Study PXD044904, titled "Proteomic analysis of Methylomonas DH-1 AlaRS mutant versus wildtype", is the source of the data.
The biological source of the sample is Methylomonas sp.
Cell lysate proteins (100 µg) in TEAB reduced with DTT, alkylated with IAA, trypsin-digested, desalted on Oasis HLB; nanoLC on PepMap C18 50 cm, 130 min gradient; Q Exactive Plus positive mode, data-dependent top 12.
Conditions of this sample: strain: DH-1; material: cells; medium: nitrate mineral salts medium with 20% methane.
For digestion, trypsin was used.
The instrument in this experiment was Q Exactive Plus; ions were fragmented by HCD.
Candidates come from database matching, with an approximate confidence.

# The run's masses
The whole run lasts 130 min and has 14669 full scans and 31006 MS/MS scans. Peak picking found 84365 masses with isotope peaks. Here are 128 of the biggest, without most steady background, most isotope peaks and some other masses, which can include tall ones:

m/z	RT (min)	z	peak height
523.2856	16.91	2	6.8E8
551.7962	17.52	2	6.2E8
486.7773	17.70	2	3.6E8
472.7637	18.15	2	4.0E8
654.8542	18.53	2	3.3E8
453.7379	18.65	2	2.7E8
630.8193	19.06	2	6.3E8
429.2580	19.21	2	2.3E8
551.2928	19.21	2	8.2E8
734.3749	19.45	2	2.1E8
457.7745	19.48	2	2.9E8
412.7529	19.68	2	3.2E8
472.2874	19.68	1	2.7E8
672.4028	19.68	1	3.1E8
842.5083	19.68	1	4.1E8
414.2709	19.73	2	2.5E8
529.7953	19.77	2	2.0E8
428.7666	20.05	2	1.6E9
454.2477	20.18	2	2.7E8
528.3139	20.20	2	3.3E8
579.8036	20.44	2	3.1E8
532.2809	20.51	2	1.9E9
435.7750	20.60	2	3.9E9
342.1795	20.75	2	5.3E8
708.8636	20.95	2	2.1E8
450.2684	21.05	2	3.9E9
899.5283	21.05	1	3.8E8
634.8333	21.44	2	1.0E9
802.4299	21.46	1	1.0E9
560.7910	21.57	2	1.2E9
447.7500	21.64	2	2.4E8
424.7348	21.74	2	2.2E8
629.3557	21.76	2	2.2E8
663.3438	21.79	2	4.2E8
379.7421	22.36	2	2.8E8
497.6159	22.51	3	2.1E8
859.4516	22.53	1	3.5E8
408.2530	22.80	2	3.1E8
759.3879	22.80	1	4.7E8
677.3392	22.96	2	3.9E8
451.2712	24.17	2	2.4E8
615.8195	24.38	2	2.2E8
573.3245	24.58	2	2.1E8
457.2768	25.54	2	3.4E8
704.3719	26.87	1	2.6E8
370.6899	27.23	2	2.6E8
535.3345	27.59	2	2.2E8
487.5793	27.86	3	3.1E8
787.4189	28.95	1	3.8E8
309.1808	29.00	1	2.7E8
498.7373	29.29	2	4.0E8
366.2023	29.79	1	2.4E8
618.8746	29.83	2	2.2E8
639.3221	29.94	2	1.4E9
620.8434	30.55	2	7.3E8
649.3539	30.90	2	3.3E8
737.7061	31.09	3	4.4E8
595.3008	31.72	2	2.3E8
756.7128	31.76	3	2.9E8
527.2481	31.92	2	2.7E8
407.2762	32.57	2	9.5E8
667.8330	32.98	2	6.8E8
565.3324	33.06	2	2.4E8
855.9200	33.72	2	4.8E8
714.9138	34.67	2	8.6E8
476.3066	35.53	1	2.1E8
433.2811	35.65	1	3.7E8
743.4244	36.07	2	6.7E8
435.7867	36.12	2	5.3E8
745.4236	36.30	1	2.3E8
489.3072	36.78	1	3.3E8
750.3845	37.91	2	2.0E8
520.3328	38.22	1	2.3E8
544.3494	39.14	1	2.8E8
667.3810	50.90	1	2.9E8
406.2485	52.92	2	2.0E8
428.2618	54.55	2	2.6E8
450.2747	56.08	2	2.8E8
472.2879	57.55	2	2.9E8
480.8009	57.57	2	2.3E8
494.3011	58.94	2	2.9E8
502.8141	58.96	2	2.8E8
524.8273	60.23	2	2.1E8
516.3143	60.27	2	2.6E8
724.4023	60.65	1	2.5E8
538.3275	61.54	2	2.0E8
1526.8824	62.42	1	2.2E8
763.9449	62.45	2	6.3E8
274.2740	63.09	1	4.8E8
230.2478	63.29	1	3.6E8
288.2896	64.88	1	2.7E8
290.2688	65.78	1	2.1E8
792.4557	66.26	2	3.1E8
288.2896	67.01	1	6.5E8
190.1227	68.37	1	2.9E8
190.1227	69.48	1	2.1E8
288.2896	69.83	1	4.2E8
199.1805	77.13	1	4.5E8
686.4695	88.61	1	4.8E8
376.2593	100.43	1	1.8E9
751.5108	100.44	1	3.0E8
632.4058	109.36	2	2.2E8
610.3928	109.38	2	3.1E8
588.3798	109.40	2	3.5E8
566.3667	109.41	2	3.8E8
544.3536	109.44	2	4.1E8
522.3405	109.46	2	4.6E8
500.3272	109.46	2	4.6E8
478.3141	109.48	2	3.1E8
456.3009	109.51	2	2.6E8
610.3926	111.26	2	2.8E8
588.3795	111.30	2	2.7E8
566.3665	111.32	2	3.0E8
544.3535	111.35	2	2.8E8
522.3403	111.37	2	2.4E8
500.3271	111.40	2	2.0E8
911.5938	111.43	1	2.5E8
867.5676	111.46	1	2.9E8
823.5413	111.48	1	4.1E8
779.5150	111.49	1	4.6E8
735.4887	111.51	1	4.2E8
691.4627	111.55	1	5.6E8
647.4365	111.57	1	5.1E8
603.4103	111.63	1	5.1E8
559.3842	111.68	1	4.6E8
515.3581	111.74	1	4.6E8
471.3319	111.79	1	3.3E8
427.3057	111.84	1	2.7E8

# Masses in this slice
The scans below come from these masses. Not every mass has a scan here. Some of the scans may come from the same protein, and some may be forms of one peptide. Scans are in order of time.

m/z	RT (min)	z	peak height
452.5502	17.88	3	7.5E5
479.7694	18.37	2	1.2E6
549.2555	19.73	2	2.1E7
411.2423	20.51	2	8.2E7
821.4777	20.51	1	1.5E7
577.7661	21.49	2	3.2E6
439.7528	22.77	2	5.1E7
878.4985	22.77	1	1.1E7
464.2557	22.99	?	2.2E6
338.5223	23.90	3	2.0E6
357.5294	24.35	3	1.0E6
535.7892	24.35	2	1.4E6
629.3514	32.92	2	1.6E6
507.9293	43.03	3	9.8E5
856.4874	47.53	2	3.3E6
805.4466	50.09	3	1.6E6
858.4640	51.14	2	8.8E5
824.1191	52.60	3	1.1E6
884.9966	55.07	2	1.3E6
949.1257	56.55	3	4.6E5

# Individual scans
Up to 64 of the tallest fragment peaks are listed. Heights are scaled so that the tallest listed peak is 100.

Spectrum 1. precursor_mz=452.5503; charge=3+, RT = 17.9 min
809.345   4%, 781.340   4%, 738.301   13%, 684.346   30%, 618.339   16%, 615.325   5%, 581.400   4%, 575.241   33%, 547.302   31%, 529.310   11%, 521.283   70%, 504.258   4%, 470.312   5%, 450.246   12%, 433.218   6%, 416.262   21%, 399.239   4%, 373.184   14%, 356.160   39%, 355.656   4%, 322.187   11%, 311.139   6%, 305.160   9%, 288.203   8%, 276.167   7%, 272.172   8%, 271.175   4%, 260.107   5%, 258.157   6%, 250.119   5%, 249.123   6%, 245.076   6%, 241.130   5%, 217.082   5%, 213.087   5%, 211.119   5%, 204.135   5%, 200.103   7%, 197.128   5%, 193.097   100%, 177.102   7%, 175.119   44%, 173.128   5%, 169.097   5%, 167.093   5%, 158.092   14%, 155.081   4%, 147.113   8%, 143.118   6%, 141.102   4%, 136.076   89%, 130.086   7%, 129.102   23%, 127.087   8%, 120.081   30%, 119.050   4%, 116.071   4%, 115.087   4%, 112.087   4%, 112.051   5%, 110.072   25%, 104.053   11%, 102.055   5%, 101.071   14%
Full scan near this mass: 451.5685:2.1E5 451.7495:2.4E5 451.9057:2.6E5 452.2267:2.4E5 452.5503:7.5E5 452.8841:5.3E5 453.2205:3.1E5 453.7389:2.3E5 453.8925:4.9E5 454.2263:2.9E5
Best hit: TRN[+0.9840]SDYAMQLR [firm, 99%]
From: Small ribosomal subunit protein uS4 (rpsD, A0A177N3G7, Methylomonas koyamae)
Labelled peaks:
y_1 175.119
y_2 288.203
y_3 416.262
y_4 547.302
y_5 618.339
b_2 258.157
b_3 373.184
b_5 575.241
b_6 738.301
b_7 809.345
y_1-NH3 158.092
y_2-NH3 271.175
y_3-NH3 399.239
b_2-NH3 241.130
b_3-NH3 356.160
int(MQ) 260.107
immonium Q 101.071
immonium M 104.053
immonium R-NH3 112.087
immonium Y 136.076

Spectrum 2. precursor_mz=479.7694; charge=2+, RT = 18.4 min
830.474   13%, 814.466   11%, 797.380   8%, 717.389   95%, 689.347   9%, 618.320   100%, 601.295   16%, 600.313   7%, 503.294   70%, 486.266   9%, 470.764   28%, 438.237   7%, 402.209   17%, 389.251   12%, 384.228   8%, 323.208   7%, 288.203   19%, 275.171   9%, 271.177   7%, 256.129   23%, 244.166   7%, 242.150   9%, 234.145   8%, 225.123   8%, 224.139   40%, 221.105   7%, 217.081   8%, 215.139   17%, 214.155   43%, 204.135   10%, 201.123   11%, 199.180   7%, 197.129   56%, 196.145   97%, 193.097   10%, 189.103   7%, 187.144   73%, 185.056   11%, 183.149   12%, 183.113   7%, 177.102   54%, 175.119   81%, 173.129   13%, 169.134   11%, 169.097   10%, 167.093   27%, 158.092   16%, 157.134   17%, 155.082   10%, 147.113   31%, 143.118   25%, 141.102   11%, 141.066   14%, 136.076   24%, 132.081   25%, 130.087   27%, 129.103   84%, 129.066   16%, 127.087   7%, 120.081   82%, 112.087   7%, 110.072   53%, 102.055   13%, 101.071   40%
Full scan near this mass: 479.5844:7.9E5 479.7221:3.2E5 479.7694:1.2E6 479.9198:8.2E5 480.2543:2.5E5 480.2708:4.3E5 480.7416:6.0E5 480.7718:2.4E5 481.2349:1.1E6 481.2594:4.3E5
Best hit: QLVDNTLR [firm, 99%]
From: ATPase (A1356_05820, A0A291INR4, Methylomonas koyamae)
Labelled peaks:
y_1 175.119
y_2 288.203
y_3 389.251
y_4 503.294
y_5 618.320
y_6 717.389
y_7 830.474
b_2 242.150
y_1-NH3 158.092
y_2-NH3 271.177
y_4-NH3 486.266
y_5-H2O 600.313
y_5-NH3 601.295
b_2-H2O 224.139
b_2-NH3 225.123
b_3-H2O 323.208
b_4-H2O 438.237
a_1 101.071
a_2 214.155
p-H2O^2+ 470.764
immonium R-NH3 112.087

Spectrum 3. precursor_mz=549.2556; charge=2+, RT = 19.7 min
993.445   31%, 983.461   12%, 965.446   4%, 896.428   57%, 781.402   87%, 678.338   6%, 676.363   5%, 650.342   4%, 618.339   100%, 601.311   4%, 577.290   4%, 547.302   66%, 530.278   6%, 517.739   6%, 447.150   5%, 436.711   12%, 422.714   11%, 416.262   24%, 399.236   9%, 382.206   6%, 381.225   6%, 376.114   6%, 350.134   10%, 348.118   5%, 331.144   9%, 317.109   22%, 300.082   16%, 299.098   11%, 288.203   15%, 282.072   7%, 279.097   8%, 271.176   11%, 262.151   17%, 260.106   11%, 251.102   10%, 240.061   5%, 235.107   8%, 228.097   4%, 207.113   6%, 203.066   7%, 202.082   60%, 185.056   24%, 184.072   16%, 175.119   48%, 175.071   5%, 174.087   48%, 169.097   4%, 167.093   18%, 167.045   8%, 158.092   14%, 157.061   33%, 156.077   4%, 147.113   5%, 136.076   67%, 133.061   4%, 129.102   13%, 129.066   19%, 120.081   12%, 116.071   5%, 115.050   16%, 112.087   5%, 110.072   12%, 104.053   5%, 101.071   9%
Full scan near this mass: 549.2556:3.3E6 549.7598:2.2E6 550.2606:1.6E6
Against scan 1, the neutral mass is about 258.13 Da lighter. Recurring here: scan 1's y_1, y_2, y_3, y_4 and y_5. Shifted by that mass: scan 1's b_5 to 317.109 (b_3 here).
Best hit: NSDYAMQLR [firm, 99%]
From: Small ribosomal subunit protein uS4 (rpsD, A0A177N3G7, Methylomonas koyamae)
Labelled peaks:
y_1 175.119
y_2 288.203
y_3 416.262
y_4 547.302
y_5 618.339
y_6 781.402
y_7 896.428
y_8 983.461
b_2 202.082
b_3 317.109
y_1-NH3 158.092
y_2-NH3 271.176
y_3-NH3 399.236
y_4-NH3 530.278
y_5-NH3 601.311
y_8-H2O 965.446
b_2-H2O 184.072
b_2-NH3 185.056
b_3-H2O 299.098
b_3-NH3 300.082
a_2 174.087
int(SD-CO) 175.071
int(SD) 203.066
int(YA-CO) 207.113
int(YA) 235.107
int(DY-CO) 251.102
int(MQ) 260.106
int(DY) 279.097
int(AMQ) 331.144
int(DYA) 350.134
immonium Q 101.071
immonium M 104.053
immonium R-NH3 112.087
immonium Y 136.076

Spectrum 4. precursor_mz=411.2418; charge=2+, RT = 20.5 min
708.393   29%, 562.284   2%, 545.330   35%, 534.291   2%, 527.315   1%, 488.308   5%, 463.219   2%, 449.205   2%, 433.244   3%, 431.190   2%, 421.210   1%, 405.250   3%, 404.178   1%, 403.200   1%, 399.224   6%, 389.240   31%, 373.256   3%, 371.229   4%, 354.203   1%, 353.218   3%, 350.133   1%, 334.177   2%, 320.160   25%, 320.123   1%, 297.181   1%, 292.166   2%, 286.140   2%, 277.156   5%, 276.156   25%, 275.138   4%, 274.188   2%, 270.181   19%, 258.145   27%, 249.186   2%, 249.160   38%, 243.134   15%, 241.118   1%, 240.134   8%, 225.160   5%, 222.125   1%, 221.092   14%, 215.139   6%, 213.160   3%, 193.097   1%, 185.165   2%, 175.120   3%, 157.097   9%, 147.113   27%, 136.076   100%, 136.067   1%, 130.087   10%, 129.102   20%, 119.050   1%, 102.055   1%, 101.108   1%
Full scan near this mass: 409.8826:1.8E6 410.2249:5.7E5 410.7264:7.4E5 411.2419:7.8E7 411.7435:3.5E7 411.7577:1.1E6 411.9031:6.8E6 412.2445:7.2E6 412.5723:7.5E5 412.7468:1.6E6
Best hit: IYGVLEK [firm, 99%]
From: Small ribosomal subunit protein uS4 (rpsD, A0A177N3G7, Methylomonas koyamae)
Labelled peaks:
y_1 147.113
y_2 276.156
y_3 389.240
y_4 488.308
y_5 545.330
y_6 708.393
b_2 277.156
b_3 334.177
b_4 433.244
y_1-H2O 129.102
y_1-NH3 130.087
y_2-H2O 258.145
y_3-H2O 371.229
y_5-H2O 527.315
a_2 249.160
a_4 405.250
int(GV) 157.097
int(VL-CO) 185.165
int(YG-CO) 193.097
int(VL) 213.160
int(LE-CO) 215.139
int(YG) 221.092
int(LE) 243.134
int(GVL) 270.181
int(YGV) 320.160
int(GVLE) 399.224
immonium K 101.108
immonium E 102.055
immonium Y 136.076

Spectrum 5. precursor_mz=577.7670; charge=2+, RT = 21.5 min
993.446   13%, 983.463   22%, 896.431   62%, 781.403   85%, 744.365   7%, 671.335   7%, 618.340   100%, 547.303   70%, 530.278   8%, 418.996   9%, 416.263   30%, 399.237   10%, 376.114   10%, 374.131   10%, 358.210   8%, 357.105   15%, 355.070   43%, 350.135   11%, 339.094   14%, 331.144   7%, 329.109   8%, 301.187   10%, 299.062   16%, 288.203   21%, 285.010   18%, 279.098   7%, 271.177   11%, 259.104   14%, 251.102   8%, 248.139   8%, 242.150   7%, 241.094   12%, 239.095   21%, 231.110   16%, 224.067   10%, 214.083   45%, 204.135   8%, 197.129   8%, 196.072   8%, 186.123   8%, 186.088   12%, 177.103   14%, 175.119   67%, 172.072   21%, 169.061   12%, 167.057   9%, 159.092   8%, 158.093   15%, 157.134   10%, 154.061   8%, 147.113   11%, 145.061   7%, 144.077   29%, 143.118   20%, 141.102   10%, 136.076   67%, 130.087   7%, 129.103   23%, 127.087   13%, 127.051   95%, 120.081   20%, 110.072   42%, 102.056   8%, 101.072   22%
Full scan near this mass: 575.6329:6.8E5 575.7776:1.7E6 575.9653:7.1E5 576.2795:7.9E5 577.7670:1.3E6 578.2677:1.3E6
Compared with scan 3, the neutral mass is about 57.02 Da heavier. Recurring here: scan 3's y_1, y_2, y_3, y_4, y_5, y_6, y_7 and y_8. Moved by the same mass: scan 3's b_2 to 259.104, b_3 to 374.131.
Best hit: [+57.0215]-NSDYAMQLR [good, 90%]
From: Small ribosomal subunit protein uS4 (rpsD, A0A177N3G7, Methylomonas koyamae)
Labelled peaks:
y_1 175.119
y_2 288.203
y_3 416.263
y_4 547.303
y_5 618.340
y_6 781.403
y_7 896.431
y_8 983.463
b_1 172.072
b_2 259.104
b_3 374.131
y_1-NH3 158.093
y_2-NH3 271.177
y_3-NH3 399.237
y_4-NH3 530.278
b_2-H2O 241.094
b_3-NH3 357.105
a_1 144.077
a_2 231.110
int(QL) 242.150
int(DY-CO) 251.102
int(DY) 279.098
int(AMQ) 331.144
int(DYA) 350.135
immonium Q 101.072
immonium Y 136.076

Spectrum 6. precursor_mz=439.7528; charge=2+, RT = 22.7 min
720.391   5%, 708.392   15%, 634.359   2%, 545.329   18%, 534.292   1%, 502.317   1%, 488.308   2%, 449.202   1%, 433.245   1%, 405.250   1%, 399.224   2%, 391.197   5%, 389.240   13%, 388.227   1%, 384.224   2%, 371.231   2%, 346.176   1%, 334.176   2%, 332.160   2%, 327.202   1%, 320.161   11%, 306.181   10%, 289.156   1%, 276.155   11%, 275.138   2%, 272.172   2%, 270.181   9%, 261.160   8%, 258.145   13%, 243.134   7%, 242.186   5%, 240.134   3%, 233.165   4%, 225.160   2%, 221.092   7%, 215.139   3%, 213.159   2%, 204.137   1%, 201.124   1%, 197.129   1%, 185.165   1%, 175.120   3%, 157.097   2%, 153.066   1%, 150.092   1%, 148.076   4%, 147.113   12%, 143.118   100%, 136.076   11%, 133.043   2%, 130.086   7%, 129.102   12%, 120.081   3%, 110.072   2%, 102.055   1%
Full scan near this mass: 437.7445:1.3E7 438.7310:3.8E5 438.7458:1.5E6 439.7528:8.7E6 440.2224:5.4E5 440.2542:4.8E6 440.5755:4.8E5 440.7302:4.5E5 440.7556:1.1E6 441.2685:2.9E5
Relative to scan 4, this peptide measures about 57.02 Da heavier. Recurring here: that scan's y_1, y_2, y_3, y_4, y_5 and y_6. Moved by the same mass: scan 4's b_2 to 334.176, b_3 to 391.197.
Best hit: [+57.0215]-IYGVLEK [good, 90%]
From: Small ribosomal subunit protein uS4 (rpsD, A0A177N3G7, Methylomonas koyamae)
Labelled peaks:
y_1 147.113
y_2 276.155
y_3 389.240
y_4 488.308
y_5 545.329
y_6 708.392
b_2 334.176
b_3 391.197
y_1-H2O 129.102
y_1-NH3 130.086
y_2-H2O 258.145
y_3-H2O 371.231
a_1 143.118
a_2 306.181
int(GV) 157.097
int(VL-CO) 185.165
int(VL) 213.159
int(LE-CO) 215.139
int(YG) 221.092
int(LE) 243.134
int(GVL) 270.181
int(YGV) 320.161
int(GVLE) 399.224
int(YGVL) 433.245
immonium E 102.055
immonium Y 136.076

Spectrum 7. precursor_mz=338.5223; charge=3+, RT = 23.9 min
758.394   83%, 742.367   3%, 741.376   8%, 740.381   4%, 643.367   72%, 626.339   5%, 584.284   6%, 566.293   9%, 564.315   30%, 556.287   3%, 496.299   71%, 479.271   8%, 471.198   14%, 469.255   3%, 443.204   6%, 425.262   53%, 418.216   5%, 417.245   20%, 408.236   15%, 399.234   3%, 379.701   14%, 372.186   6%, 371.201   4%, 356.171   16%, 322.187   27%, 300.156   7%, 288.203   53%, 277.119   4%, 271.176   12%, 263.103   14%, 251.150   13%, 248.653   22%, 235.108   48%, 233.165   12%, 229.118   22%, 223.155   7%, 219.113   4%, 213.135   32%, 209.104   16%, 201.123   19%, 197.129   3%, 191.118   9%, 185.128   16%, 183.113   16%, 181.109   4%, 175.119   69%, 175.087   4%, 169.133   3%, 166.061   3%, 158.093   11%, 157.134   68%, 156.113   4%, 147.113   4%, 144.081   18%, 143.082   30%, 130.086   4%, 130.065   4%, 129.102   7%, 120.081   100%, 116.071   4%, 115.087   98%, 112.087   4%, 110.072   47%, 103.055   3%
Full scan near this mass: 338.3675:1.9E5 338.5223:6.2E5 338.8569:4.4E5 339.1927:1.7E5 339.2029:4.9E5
Best hit: AALDFAHLR [firm, 99%]
From: ATPase (A1356_05820, A0A291INR4, Methylomonas koyamae)
Labelled peaks:
y_1 175.119
y_2 288.203
y_3 425.262
y_3^2+ 213.135
y_4 496.299
y_4^2+ 248.653
y_5 643.367
y_5^2+ 322.187
y_6 758.394
y_6^2+ 379.701
b_2 143.082
y_1-NH3 158.093
y_2-NH3 271.176
y_3-NH3 408.236
y_4-NH3 479.271
y_5-NH3 626.339
y_6-H2O 740.381
a_2 115.087
int(AL-CO) 157.134
int(AH-CO) 181.109
int(AL) 185.128
int(FA-CO) 191.118
int(LD-CO) 201.123
int(AH) 209.104
int(FA) 219.113
int(HL-CO) 223.155
int(LD) 229.118
int(DF-CO) 235.108
int(HL) 251.150
int(DF) 263.103
int(ALD) 300.156
int(FAH) 356.171
int(FAHL) 469.255
int(DFAH) 471.198
immonium H 110.072
immonium R-NH3 112.087
immonium F 120.081

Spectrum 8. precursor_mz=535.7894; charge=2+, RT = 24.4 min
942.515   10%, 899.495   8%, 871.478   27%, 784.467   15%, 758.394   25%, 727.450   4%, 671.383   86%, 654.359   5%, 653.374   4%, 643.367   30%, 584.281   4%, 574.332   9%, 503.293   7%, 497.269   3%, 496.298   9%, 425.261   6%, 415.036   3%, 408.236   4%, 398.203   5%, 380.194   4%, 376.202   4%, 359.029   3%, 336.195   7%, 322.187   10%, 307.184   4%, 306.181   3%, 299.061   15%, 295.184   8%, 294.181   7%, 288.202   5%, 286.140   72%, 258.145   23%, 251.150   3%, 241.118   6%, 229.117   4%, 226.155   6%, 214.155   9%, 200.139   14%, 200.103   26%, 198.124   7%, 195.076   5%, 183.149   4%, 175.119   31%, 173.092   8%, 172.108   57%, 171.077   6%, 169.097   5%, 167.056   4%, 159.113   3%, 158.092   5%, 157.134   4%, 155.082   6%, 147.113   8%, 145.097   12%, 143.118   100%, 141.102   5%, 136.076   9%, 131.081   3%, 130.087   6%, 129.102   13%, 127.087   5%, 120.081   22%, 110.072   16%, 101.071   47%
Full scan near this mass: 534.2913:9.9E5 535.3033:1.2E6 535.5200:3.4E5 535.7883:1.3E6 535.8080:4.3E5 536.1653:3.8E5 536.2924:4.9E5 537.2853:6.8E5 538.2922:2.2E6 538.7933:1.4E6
Compared with scan 7, the neutral mass is about 57.02 Da heavier. Recurring here: scan 7's y_1, y_2, y_3, y_4, y_5, y_5^2+ and y_6. Moved by the same mass: that scan's b_2 to 200.103.
Best hit: [+57.0215]-AALDFAHLR [good, 85%]; alternatively something else [speculative, 15%]
From: ATPase (A1356_05820, A0A291INR4, Methylomonas koyamae)
Labelled peaks:
y_1 175.119
y_2 288.202
y_3 425.261
y_4 496.298
y_5 643.367
y_5^2+ 322.187
y_6 758.394
y_7 871.478
y_8 942.515
b_2 200.103
y_1-NH3 158.092
y_3-NH3 408.236
a_1 101.071
a_2 172.108
immonium H 110.072
immonium F 120.081

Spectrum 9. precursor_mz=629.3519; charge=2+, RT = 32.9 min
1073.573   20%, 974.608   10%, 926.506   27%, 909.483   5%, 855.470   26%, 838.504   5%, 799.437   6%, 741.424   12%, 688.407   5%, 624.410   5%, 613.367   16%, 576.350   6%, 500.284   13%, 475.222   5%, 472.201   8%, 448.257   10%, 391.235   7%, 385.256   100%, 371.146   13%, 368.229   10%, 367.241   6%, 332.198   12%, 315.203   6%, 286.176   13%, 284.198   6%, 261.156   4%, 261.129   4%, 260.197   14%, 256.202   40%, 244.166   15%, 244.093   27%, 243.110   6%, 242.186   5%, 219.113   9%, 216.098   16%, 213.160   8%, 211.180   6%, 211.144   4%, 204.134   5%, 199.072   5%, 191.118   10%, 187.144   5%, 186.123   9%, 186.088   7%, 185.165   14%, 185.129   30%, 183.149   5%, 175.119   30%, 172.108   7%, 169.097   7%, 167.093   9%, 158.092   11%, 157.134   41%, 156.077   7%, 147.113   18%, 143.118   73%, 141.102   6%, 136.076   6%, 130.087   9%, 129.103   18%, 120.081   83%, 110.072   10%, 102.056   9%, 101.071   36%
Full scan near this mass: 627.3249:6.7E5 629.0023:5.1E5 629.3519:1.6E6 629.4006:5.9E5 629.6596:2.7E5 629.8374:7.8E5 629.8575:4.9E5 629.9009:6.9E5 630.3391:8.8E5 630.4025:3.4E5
Best hit: ALFANQLDPIR [firm, 99%]
From: AAA family ATPase (A1353_07415, A0A177MNZ1, Methylomonas methanica)
Labelled peaks:
y_1 175.119
y_3 385.256
y_4 500.284
y_5 613.367
y_6 741.424
y_7 855.470
y_8 926.506
y_9 1073.573
b_2 185.129
b_3 332.198
y_1-NH3 158.092
y_3-NH3 368.229
y_8-NH3 909.483
a_2 157.134
int(PI-CO) 183.149
int(AN) 186.088
int(FA-CO) 191.118
int(PI) 211.144
int(FA) 219.113
int(NQ) 243.110
immonium Q 101.071
immonium F 120.081

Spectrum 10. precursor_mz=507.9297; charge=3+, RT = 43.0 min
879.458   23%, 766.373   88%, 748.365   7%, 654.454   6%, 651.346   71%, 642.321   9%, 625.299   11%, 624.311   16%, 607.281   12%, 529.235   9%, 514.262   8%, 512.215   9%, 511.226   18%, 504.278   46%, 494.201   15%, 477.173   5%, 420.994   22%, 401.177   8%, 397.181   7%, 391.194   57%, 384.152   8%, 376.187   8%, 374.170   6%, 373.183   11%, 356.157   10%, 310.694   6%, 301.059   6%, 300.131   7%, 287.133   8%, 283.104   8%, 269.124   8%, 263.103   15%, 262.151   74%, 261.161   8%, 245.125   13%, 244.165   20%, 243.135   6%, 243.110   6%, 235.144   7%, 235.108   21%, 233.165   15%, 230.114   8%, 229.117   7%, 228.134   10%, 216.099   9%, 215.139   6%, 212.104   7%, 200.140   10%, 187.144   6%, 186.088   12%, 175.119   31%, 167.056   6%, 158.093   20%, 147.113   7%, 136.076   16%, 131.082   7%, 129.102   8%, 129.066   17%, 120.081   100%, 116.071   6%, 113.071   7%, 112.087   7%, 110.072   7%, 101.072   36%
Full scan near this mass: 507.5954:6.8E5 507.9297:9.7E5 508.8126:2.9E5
Best hit: GATGQNLLDFLESR selected as M+1 [firm, 99%]
From: Small ribosomal subunit protein uS4 (rpsD, A0A177N3G7, Methylomonas koyamae)
Labelled peaks:
y_1 175.119
y_2 262.151
y_3 391.194
y_4 504.278
y_5 651.346
y_6 766.373
y_7 879.458
b_2 129.066
b_3 230.114
b_4 287.133
b_6 529.235
b_7 642.321
y_1-NH3 158.093
y_2-NH3 245.125
y_3-H2O 373.183
y_3-NH3 374.170
y_6-H2O 748.365
b_3-H2O 212.104
b_4-H2O 269.124
b_5-H2O 397.181
b_6-H2O 511.226
b_6-NH3 512.215
b_7-H2O 624.311
b_7-NH3 625.299
a_2 101.072
int(GQ) 186.088
int(NL-CO) 200.140
int(LE-CO) 215.139
int(NL) 228.134
int(LD) 229.117
int(FL-CO) 233.165
int(DF-CO) 235.108
int(QN) 243.110
int(LE) 243.135
int(FL) 261.161
int(DF) 263.103
int(GQN) 300.131
int(LDF) 376.187
int(TGQN) 401.177
immonium R-NH3 112.087
immonium F 120.081

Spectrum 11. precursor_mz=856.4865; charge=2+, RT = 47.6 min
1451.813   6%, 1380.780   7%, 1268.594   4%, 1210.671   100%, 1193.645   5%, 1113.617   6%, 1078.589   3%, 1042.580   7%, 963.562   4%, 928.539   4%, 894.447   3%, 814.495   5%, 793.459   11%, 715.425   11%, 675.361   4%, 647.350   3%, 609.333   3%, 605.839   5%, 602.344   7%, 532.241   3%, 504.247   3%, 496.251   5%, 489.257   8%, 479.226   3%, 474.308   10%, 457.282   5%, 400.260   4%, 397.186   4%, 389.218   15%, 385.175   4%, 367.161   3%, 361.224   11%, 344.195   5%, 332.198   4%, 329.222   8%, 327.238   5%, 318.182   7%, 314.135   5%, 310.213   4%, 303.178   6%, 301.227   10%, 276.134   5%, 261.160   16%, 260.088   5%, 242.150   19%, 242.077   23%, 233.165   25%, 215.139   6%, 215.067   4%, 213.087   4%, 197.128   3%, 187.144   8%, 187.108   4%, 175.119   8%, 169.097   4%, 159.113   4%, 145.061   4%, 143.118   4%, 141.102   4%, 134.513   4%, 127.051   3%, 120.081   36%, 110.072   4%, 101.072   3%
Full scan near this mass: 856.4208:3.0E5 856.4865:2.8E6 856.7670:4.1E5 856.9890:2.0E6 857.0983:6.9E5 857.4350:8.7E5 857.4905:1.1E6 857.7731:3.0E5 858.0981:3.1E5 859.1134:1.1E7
Best hit: FLAGLPANNVLLWGAR [firm, 99%]
From: ATPase (A1356_05820, A0A291INR4, Methylomonas koyamae)
Labelled peaks:
y_1 175.119
y_3 303.178
y_4 489.257
y_5 602.344
y_6 715.425
y_7 814.495
y_8 928.539
y_9 1042.580
y_10 1113.617
y_11 1210.671
y_11^2+ 605.839
y_13 1380.780
y_14 1451.813
b_2 261.160
b_3 332.198
b_4 389.218
y_11-NH3 1193.645
a_2 233.165
a_4 361.224
int(PA-CO) 141.102
int(PA) 169.097
int(LAG) 242.150
int(PANN) 397.186
int(PANNV) 496.251
int(PANNVL) 609.333
immonium F 120.081

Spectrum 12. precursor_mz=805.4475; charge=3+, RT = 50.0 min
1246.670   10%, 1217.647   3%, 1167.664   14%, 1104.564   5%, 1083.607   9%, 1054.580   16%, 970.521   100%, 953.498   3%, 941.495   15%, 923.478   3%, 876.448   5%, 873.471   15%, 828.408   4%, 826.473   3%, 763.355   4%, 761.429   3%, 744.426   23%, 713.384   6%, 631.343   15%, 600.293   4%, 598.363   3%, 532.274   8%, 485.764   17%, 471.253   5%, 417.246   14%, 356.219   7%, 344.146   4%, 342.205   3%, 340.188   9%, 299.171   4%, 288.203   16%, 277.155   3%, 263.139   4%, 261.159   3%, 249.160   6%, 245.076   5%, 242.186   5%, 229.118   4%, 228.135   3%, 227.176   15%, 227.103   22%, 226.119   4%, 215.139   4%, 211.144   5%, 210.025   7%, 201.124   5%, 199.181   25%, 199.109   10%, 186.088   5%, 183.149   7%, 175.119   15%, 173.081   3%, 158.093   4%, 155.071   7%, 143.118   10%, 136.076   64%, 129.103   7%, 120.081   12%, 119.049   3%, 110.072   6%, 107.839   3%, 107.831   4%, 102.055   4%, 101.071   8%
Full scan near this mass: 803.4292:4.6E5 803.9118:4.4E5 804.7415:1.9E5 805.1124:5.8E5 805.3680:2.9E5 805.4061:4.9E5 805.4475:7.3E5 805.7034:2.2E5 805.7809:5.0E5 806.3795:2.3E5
Best hit: LIEVDKQDLLYLPEIVDEIR selected as M+1 [firm, 99%]
From: ATPase (A1356_05820, A0A291INR4, Methylomonas koyamae)
Labelled peaks:
y_1 175.119
y_2 288.203
y_3 417.246
y_4 532.274
y_5 631.343
y_6 744.426
y_7 873.471
y_8 970.521
y_8^2+ 485.764
y_9 1083.607
y_10 1246.670
b_2 227.176
b_3 356.219
b_7 826.473
b_8 941.495
b_8^2+ 471.253
b_9 1054.580
b_10 1167.664
y_1-NH3 158.093
y_8-NH3 953.498
b_8-H2O 923.478
a_2 199.181
int(LP-CO) 183.149
int(PE-CO) 199.109
int(EV-CO) 201.124
int(LP) 211.144
int(PE) 227.103
int(EV) 229.118
int(DE) 245.076
int(LY-CO) 249.160
int(LY) 277.155
int(LPE) 340.188
int(IEV) 342.205
int(EVD) 344.146
immonium Q 101.071
immonium E 102.055
immonium Y 136.076

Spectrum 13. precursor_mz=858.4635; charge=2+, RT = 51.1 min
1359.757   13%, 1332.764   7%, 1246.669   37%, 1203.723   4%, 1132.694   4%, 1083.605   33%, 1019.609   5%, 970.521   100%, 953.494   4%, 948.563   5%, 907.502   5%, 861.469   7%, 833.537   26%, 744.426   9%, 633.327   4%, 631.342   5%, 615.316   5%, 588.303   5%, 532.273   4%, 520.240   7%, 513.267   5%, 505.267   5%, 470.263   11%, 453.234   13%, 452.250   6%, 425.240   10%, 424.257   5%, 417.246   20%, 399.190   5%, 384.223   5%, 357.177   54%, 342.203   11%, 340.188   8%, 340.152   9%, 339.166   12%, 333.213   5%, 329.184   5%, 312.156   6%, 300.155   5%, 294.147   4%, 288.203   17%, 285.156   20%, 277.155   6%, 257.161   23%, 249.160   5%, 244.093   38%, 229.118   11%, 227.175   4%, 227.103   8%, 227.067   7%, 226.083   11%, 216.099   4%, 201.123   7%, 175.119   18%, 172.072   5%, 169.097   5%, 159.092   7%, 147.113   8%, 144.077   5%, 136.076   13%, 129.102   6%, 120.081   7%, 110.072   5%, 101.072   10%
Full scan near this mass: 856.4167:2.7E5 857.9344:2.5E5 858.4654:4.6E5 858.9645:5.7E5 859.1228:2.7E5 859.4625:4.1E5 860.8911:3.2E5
Best hit: QDLLYLPEIVDEIR [firm, 99%]
From: ATPase (A1356_05820, A0A291INR4, Methylomonas koyamae)
Labelled peaks:
y_1 175.119
y_2 288.203
y_3 417.246
y_4 532.273
y_5 631.342
y_6 744.426
y_8 970.521
y_9 1083.605
y_10 1246.669
y_11 1359.757
b_2 244.093
b_3 357.177
b_4 470.263
b_5 633.327
y_8-NH3 953.494
b_2-H2O 226.083
b_2-NH3 227.067
b_3-H2O 339.166
b_3-NH3 340.152
b_4-H2O 452.250
b_4-NH3 453.234
b_5-H2O 615.316
a_1 101.072
a_2 216.099
a_3 329.184
int(DL-CO) 201.123
int(PE) 227.103
int(LL) 227.175
int(DL) 229.118
int(LY-CO) 249.160
int(LY) 277.155
int(LPE) 340.188
int(DLL) 342.203
int(DLLY) 505.267
immonium Y 136.076

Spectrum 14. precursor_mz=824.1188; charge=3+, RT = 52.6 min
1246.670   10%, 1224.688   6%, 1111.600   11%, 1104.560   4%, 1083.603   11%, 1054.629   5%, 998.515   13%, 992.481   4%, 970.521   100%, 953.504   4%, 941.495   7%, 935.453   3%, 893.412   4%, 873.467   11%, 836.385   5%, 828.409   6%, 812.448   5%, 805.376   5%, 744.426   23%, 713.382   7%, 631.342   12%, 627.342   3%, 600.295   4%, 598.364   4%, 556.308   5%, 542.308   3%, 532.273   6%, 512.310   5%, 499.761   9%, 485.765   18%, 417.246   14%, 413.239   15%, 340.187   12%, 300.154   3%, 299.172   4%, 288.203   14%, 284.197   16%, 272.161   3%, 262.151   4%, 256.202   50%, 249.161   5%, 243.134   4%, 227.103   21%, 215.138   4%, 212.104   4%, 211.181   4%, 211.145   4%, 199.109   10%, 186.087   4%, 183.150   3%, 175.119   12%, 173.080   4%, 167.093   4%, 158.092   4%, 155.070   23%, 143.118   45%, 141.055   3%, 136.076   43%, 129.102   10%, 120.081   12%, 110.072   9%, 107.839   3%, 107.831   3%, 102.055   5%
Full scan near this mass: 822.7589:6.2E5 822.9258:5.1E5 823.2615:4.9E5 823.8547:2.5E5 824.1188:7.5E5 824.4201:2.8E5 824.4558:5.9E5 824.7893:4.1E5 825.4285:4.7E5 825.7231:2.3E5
Relative to scan 13, this peptide measures about 754.42 Da heavier. Shared peaks include that scan's y_2, y_3, y_4, y_5, y_6, y_8, y_9 and y_10. Moved by the same mass: that scan's b_2 to 998.515 (b_8 here), b_3 to 1111.600 (b_9 here), b_4 to 1224.688 (b_10 here).
Best hit: [+57.0215]-LIEVDKQDLLYLPEIVDEIR [fair, 75%]; alternatively something else [speculative, 25%]
From: ATPase (A1356_05820, A0A291INR4, Methylomonas koyamae), if the peptide is right
Labelled peaks:
y_1 175.119
y_2 288.203
y_3 417.246
y_4 532.273
y_5 631.342
y_6 744.426
y_7 873.467
y_8 970.521
y_8^2+ 485.765
y_9 1083.603
y_9^2+ 542.308
y_10 1246.670
b_2 284.197
b_3 413.239
b_4 512.310
b_5 627.342
b_8 998.515
b_8^2+ 499.761
b_9 1111.600
b_9^2+ 556.308
b_10 1224.688
y_1-NH3 158.092
y_8-NH3 953.504
a_1 143.118
a_2 256.202
int(LP-CO) 183.150
int(PE-CO) 199.109
int(LP) 211.145
int(IE-CO) 215.138
int(PE) 227.103
int(IE) 243.134
int(LPE) 340.187
immonium E 102.055
immonium Y 136.076

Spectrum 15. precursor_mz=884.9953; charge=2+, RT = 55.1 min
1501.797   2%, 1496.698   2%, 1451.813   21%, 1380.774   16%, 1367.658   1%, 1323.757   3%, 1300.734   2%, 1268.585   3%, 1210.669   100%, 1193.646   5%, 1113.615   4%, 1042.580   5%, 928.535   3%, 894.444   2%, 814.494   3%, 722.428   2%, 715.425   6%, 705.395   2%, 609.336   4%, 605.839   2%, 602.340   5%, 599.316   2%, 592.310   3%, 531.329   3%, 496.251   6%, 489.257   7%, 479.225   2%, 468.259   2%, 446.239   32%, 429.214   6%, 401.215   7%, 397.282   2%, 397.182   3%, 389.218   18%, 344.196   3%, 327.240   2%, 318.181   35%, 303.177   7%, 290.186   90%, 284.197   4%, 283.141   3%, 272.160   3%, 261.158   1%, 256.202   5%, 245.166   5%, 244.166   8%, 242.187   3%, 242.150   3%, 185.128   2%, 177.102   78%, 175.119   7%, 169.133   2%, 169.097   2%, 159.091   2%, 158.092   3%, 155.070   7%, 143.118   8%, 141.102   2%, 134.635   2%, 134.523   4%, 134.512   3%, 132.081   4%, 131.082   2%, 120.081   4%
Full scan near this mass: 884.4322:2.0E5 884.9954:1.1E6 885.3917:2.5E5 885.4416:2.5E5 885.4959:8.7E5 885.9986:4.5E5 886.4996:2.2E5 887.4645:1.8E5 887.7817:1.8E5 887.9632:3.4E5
Compared with scan 11, this peptide measures about 57.02 Da heavier. Shared peaks include scan 11's y_7, y_8, y_9, y_10, y_11, y_11^2+, y_13 and y_14. Shifted by that mass: scan 11's b_2 to 318.181, b_3 to 389.218, b_4 to 446.239.
Best hit: [+57.0215]-FLAGLPANNVLLWGAR [fair, 70%]; alternatively something else [speculative, 30%]
From: ATPase (A1356_05820, A0A291INR4, Methylomonas koyamae), if the peptide is right
Labelled peaks:
y_1 175.119
y_3 303.177
y_4 489.257
y_5 602.340
y_6 715.425
y_7 814.494
y_8 928.535
y_9 1042.580
y_10 1113.615
y_11 1210.669
y_11^2+ 605.839
y_12 1323.757
y_13 1380.774
y_14 1451.813
b_2 318.181
b_3 389.218
b_4 446.239
y_1-NH3 158.092
y_11-NH3 1193.646
a_1 177.102
a_2 290.186
int(PA-CO) 141.102
int(PA) 169.097
int(LA) 185.128
int(LAG) 242.150
int(PAN) 283.141
int(PANN) 397.182
int(PANNV) 496.251
int(PANNVL) 609.336
immonium F 120.081
immonium W 159.091

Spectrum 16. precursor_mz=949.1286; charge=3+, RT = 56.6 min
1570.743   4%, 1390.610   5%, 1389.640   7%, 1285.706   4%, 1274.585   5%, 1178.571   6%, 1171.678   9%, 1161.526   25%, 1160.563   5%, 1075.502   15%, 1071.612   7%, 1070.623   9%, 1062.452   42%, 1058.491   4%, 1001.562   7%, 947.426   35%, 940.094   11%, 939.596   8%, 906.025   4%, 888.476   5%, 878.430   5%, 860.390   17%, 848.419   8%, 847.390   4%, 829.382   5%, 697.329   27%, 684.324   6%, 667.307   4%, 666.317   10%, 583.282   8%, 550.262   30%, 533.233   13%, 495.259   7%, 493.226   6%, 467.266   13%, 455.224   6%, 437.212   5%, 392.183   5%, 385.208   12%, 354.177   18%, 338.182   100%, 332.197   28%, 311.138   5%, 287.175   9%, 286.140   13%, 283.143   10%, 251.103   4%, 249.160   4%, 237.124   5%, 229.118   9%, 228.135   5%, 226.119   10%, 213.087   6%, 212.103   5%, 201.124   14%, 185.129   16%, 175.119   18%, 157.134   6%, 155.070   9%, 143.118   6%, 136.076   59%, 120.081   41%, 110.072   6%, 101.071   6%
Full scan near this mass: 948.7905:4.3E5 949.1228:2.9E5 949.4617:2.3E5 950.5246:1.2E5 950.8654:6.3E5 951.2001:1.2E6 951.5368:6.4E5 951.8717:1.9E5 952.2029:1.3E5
Best hit: LAFYPQQTQTYLDIVDSYFPDYR selected as M+2 [firm, 99%]
From: ATPase (A1356_05820, A0A291INR4, Methylomonas koyamae)
Labelled peaks:
y_1 175.119
y_2 338.182
y_4 550.262
y_5 697.329
y_6 860.390
y_7 947.426
y_8 1062.452
y_9 1161.526
y_10 1274.585
y_11 1389.640
b_2 185.129
b_3 332.197
b_4 495.259
b_7 848.419
b_10 1178.571
y_4-NH3 533.233
b_10-H2O 1160.563
a_2 157.134
a_4 467.266
int(LD-CO) 201.124
int(PD) 213.087
int(PQ) 226.119
int(LD) 229.118
int(SY) 251.103
int(FY-CO) 283.143
int(FY) 311.138
int(PQQ) 354.177
int(YLD) 392.183
int(PQQT) 455.224
int(TYLD) 493.226
int(PQQTQ) 583.282
immonium Q 101.071
immonium F 120.081
immonium Y 136.076

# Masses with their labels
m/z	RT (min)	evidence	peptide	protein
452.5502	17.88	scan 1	TRN[+0.9840]SDYAMQLR	rpsD
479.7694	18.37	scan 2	QLVDNTLR	ATPase (A0A291INR4)
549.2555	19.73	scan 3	NSDYAMQLR	rpsD
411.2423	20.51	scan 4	IYGVLEK	rpsD
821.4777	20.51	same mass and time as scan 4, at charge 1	IYGVLEK	rpsD
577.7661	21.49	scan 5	[+57.0215]-NSDYAMQLR	rpsD
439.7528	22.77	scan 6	[+57.0215]-IYGVLEK	rpsD
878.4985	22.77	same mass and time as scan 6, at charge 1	[+57.0215]-IYGVLEK	rpsD
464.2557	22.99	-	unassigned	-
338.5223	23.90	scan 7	AALDFAHLR	ATPase (A0A291INR4)
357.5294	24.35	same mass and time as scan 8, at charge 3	[+57.0215]-AALDFAHLR	ATPase (A0A291INR4)
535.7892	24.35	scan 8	[+57.0215]-AALDFAHLR	ATPase (A0A291INR4)
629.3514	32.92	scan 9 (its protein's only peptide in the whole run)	ALFANQLDPIR	AAA family ATPase (A0A177MNZ1) (rests on one peptide)
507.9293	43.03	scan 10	GATGQNLLDFLESR selected as M+1	rpsD
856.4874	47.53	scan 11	FLAGLPANNVLLWGAR	ATPase (A0A291INR4)
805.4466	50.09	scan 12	LIEVDKQDLLYLPEIVDEIR selected as M+1	ATPase (A0A291INR4)
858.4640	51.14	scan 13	QDLLYLPEIVDEIR	ATPase (A0A291INR4)
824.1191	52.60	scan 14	[+57.0215]-LIEVDKQDLLYLPEIVDEIR (uncertain)	ATPase (A0A291INR4), if the peptide is right
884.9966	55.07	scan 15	[+57.0215]-FLAGLPANNVLLWGAR (uncertain)	ATPase (A0A291INR4), if the peptide is right
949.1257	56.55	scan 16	LAFYPQQTQTYLDIVDSYFPDYR selected as M+2	ATPase (A0A291INR4)

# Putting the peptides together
- Scans 1, 3, 4, 5, 6 and 10: 4 peptides of Small ribosomal subunit protein uS4 (rpsD, A0A177N3G7, Methylomonas koyamae). These scans cover residues 46-56, 64-70 and 84-97 of its 206 residues.
- Scans 2, 7, 8, 11, 12, 13 and 16: 6 peptides of ATPase (A1356_05820, A0A291INR4, Methylomonas koyamae). These scans cover residues 42-65, 87-106, 195-217 and 226-234 of its 256 residues. Scans 14 and 15 may belong here too.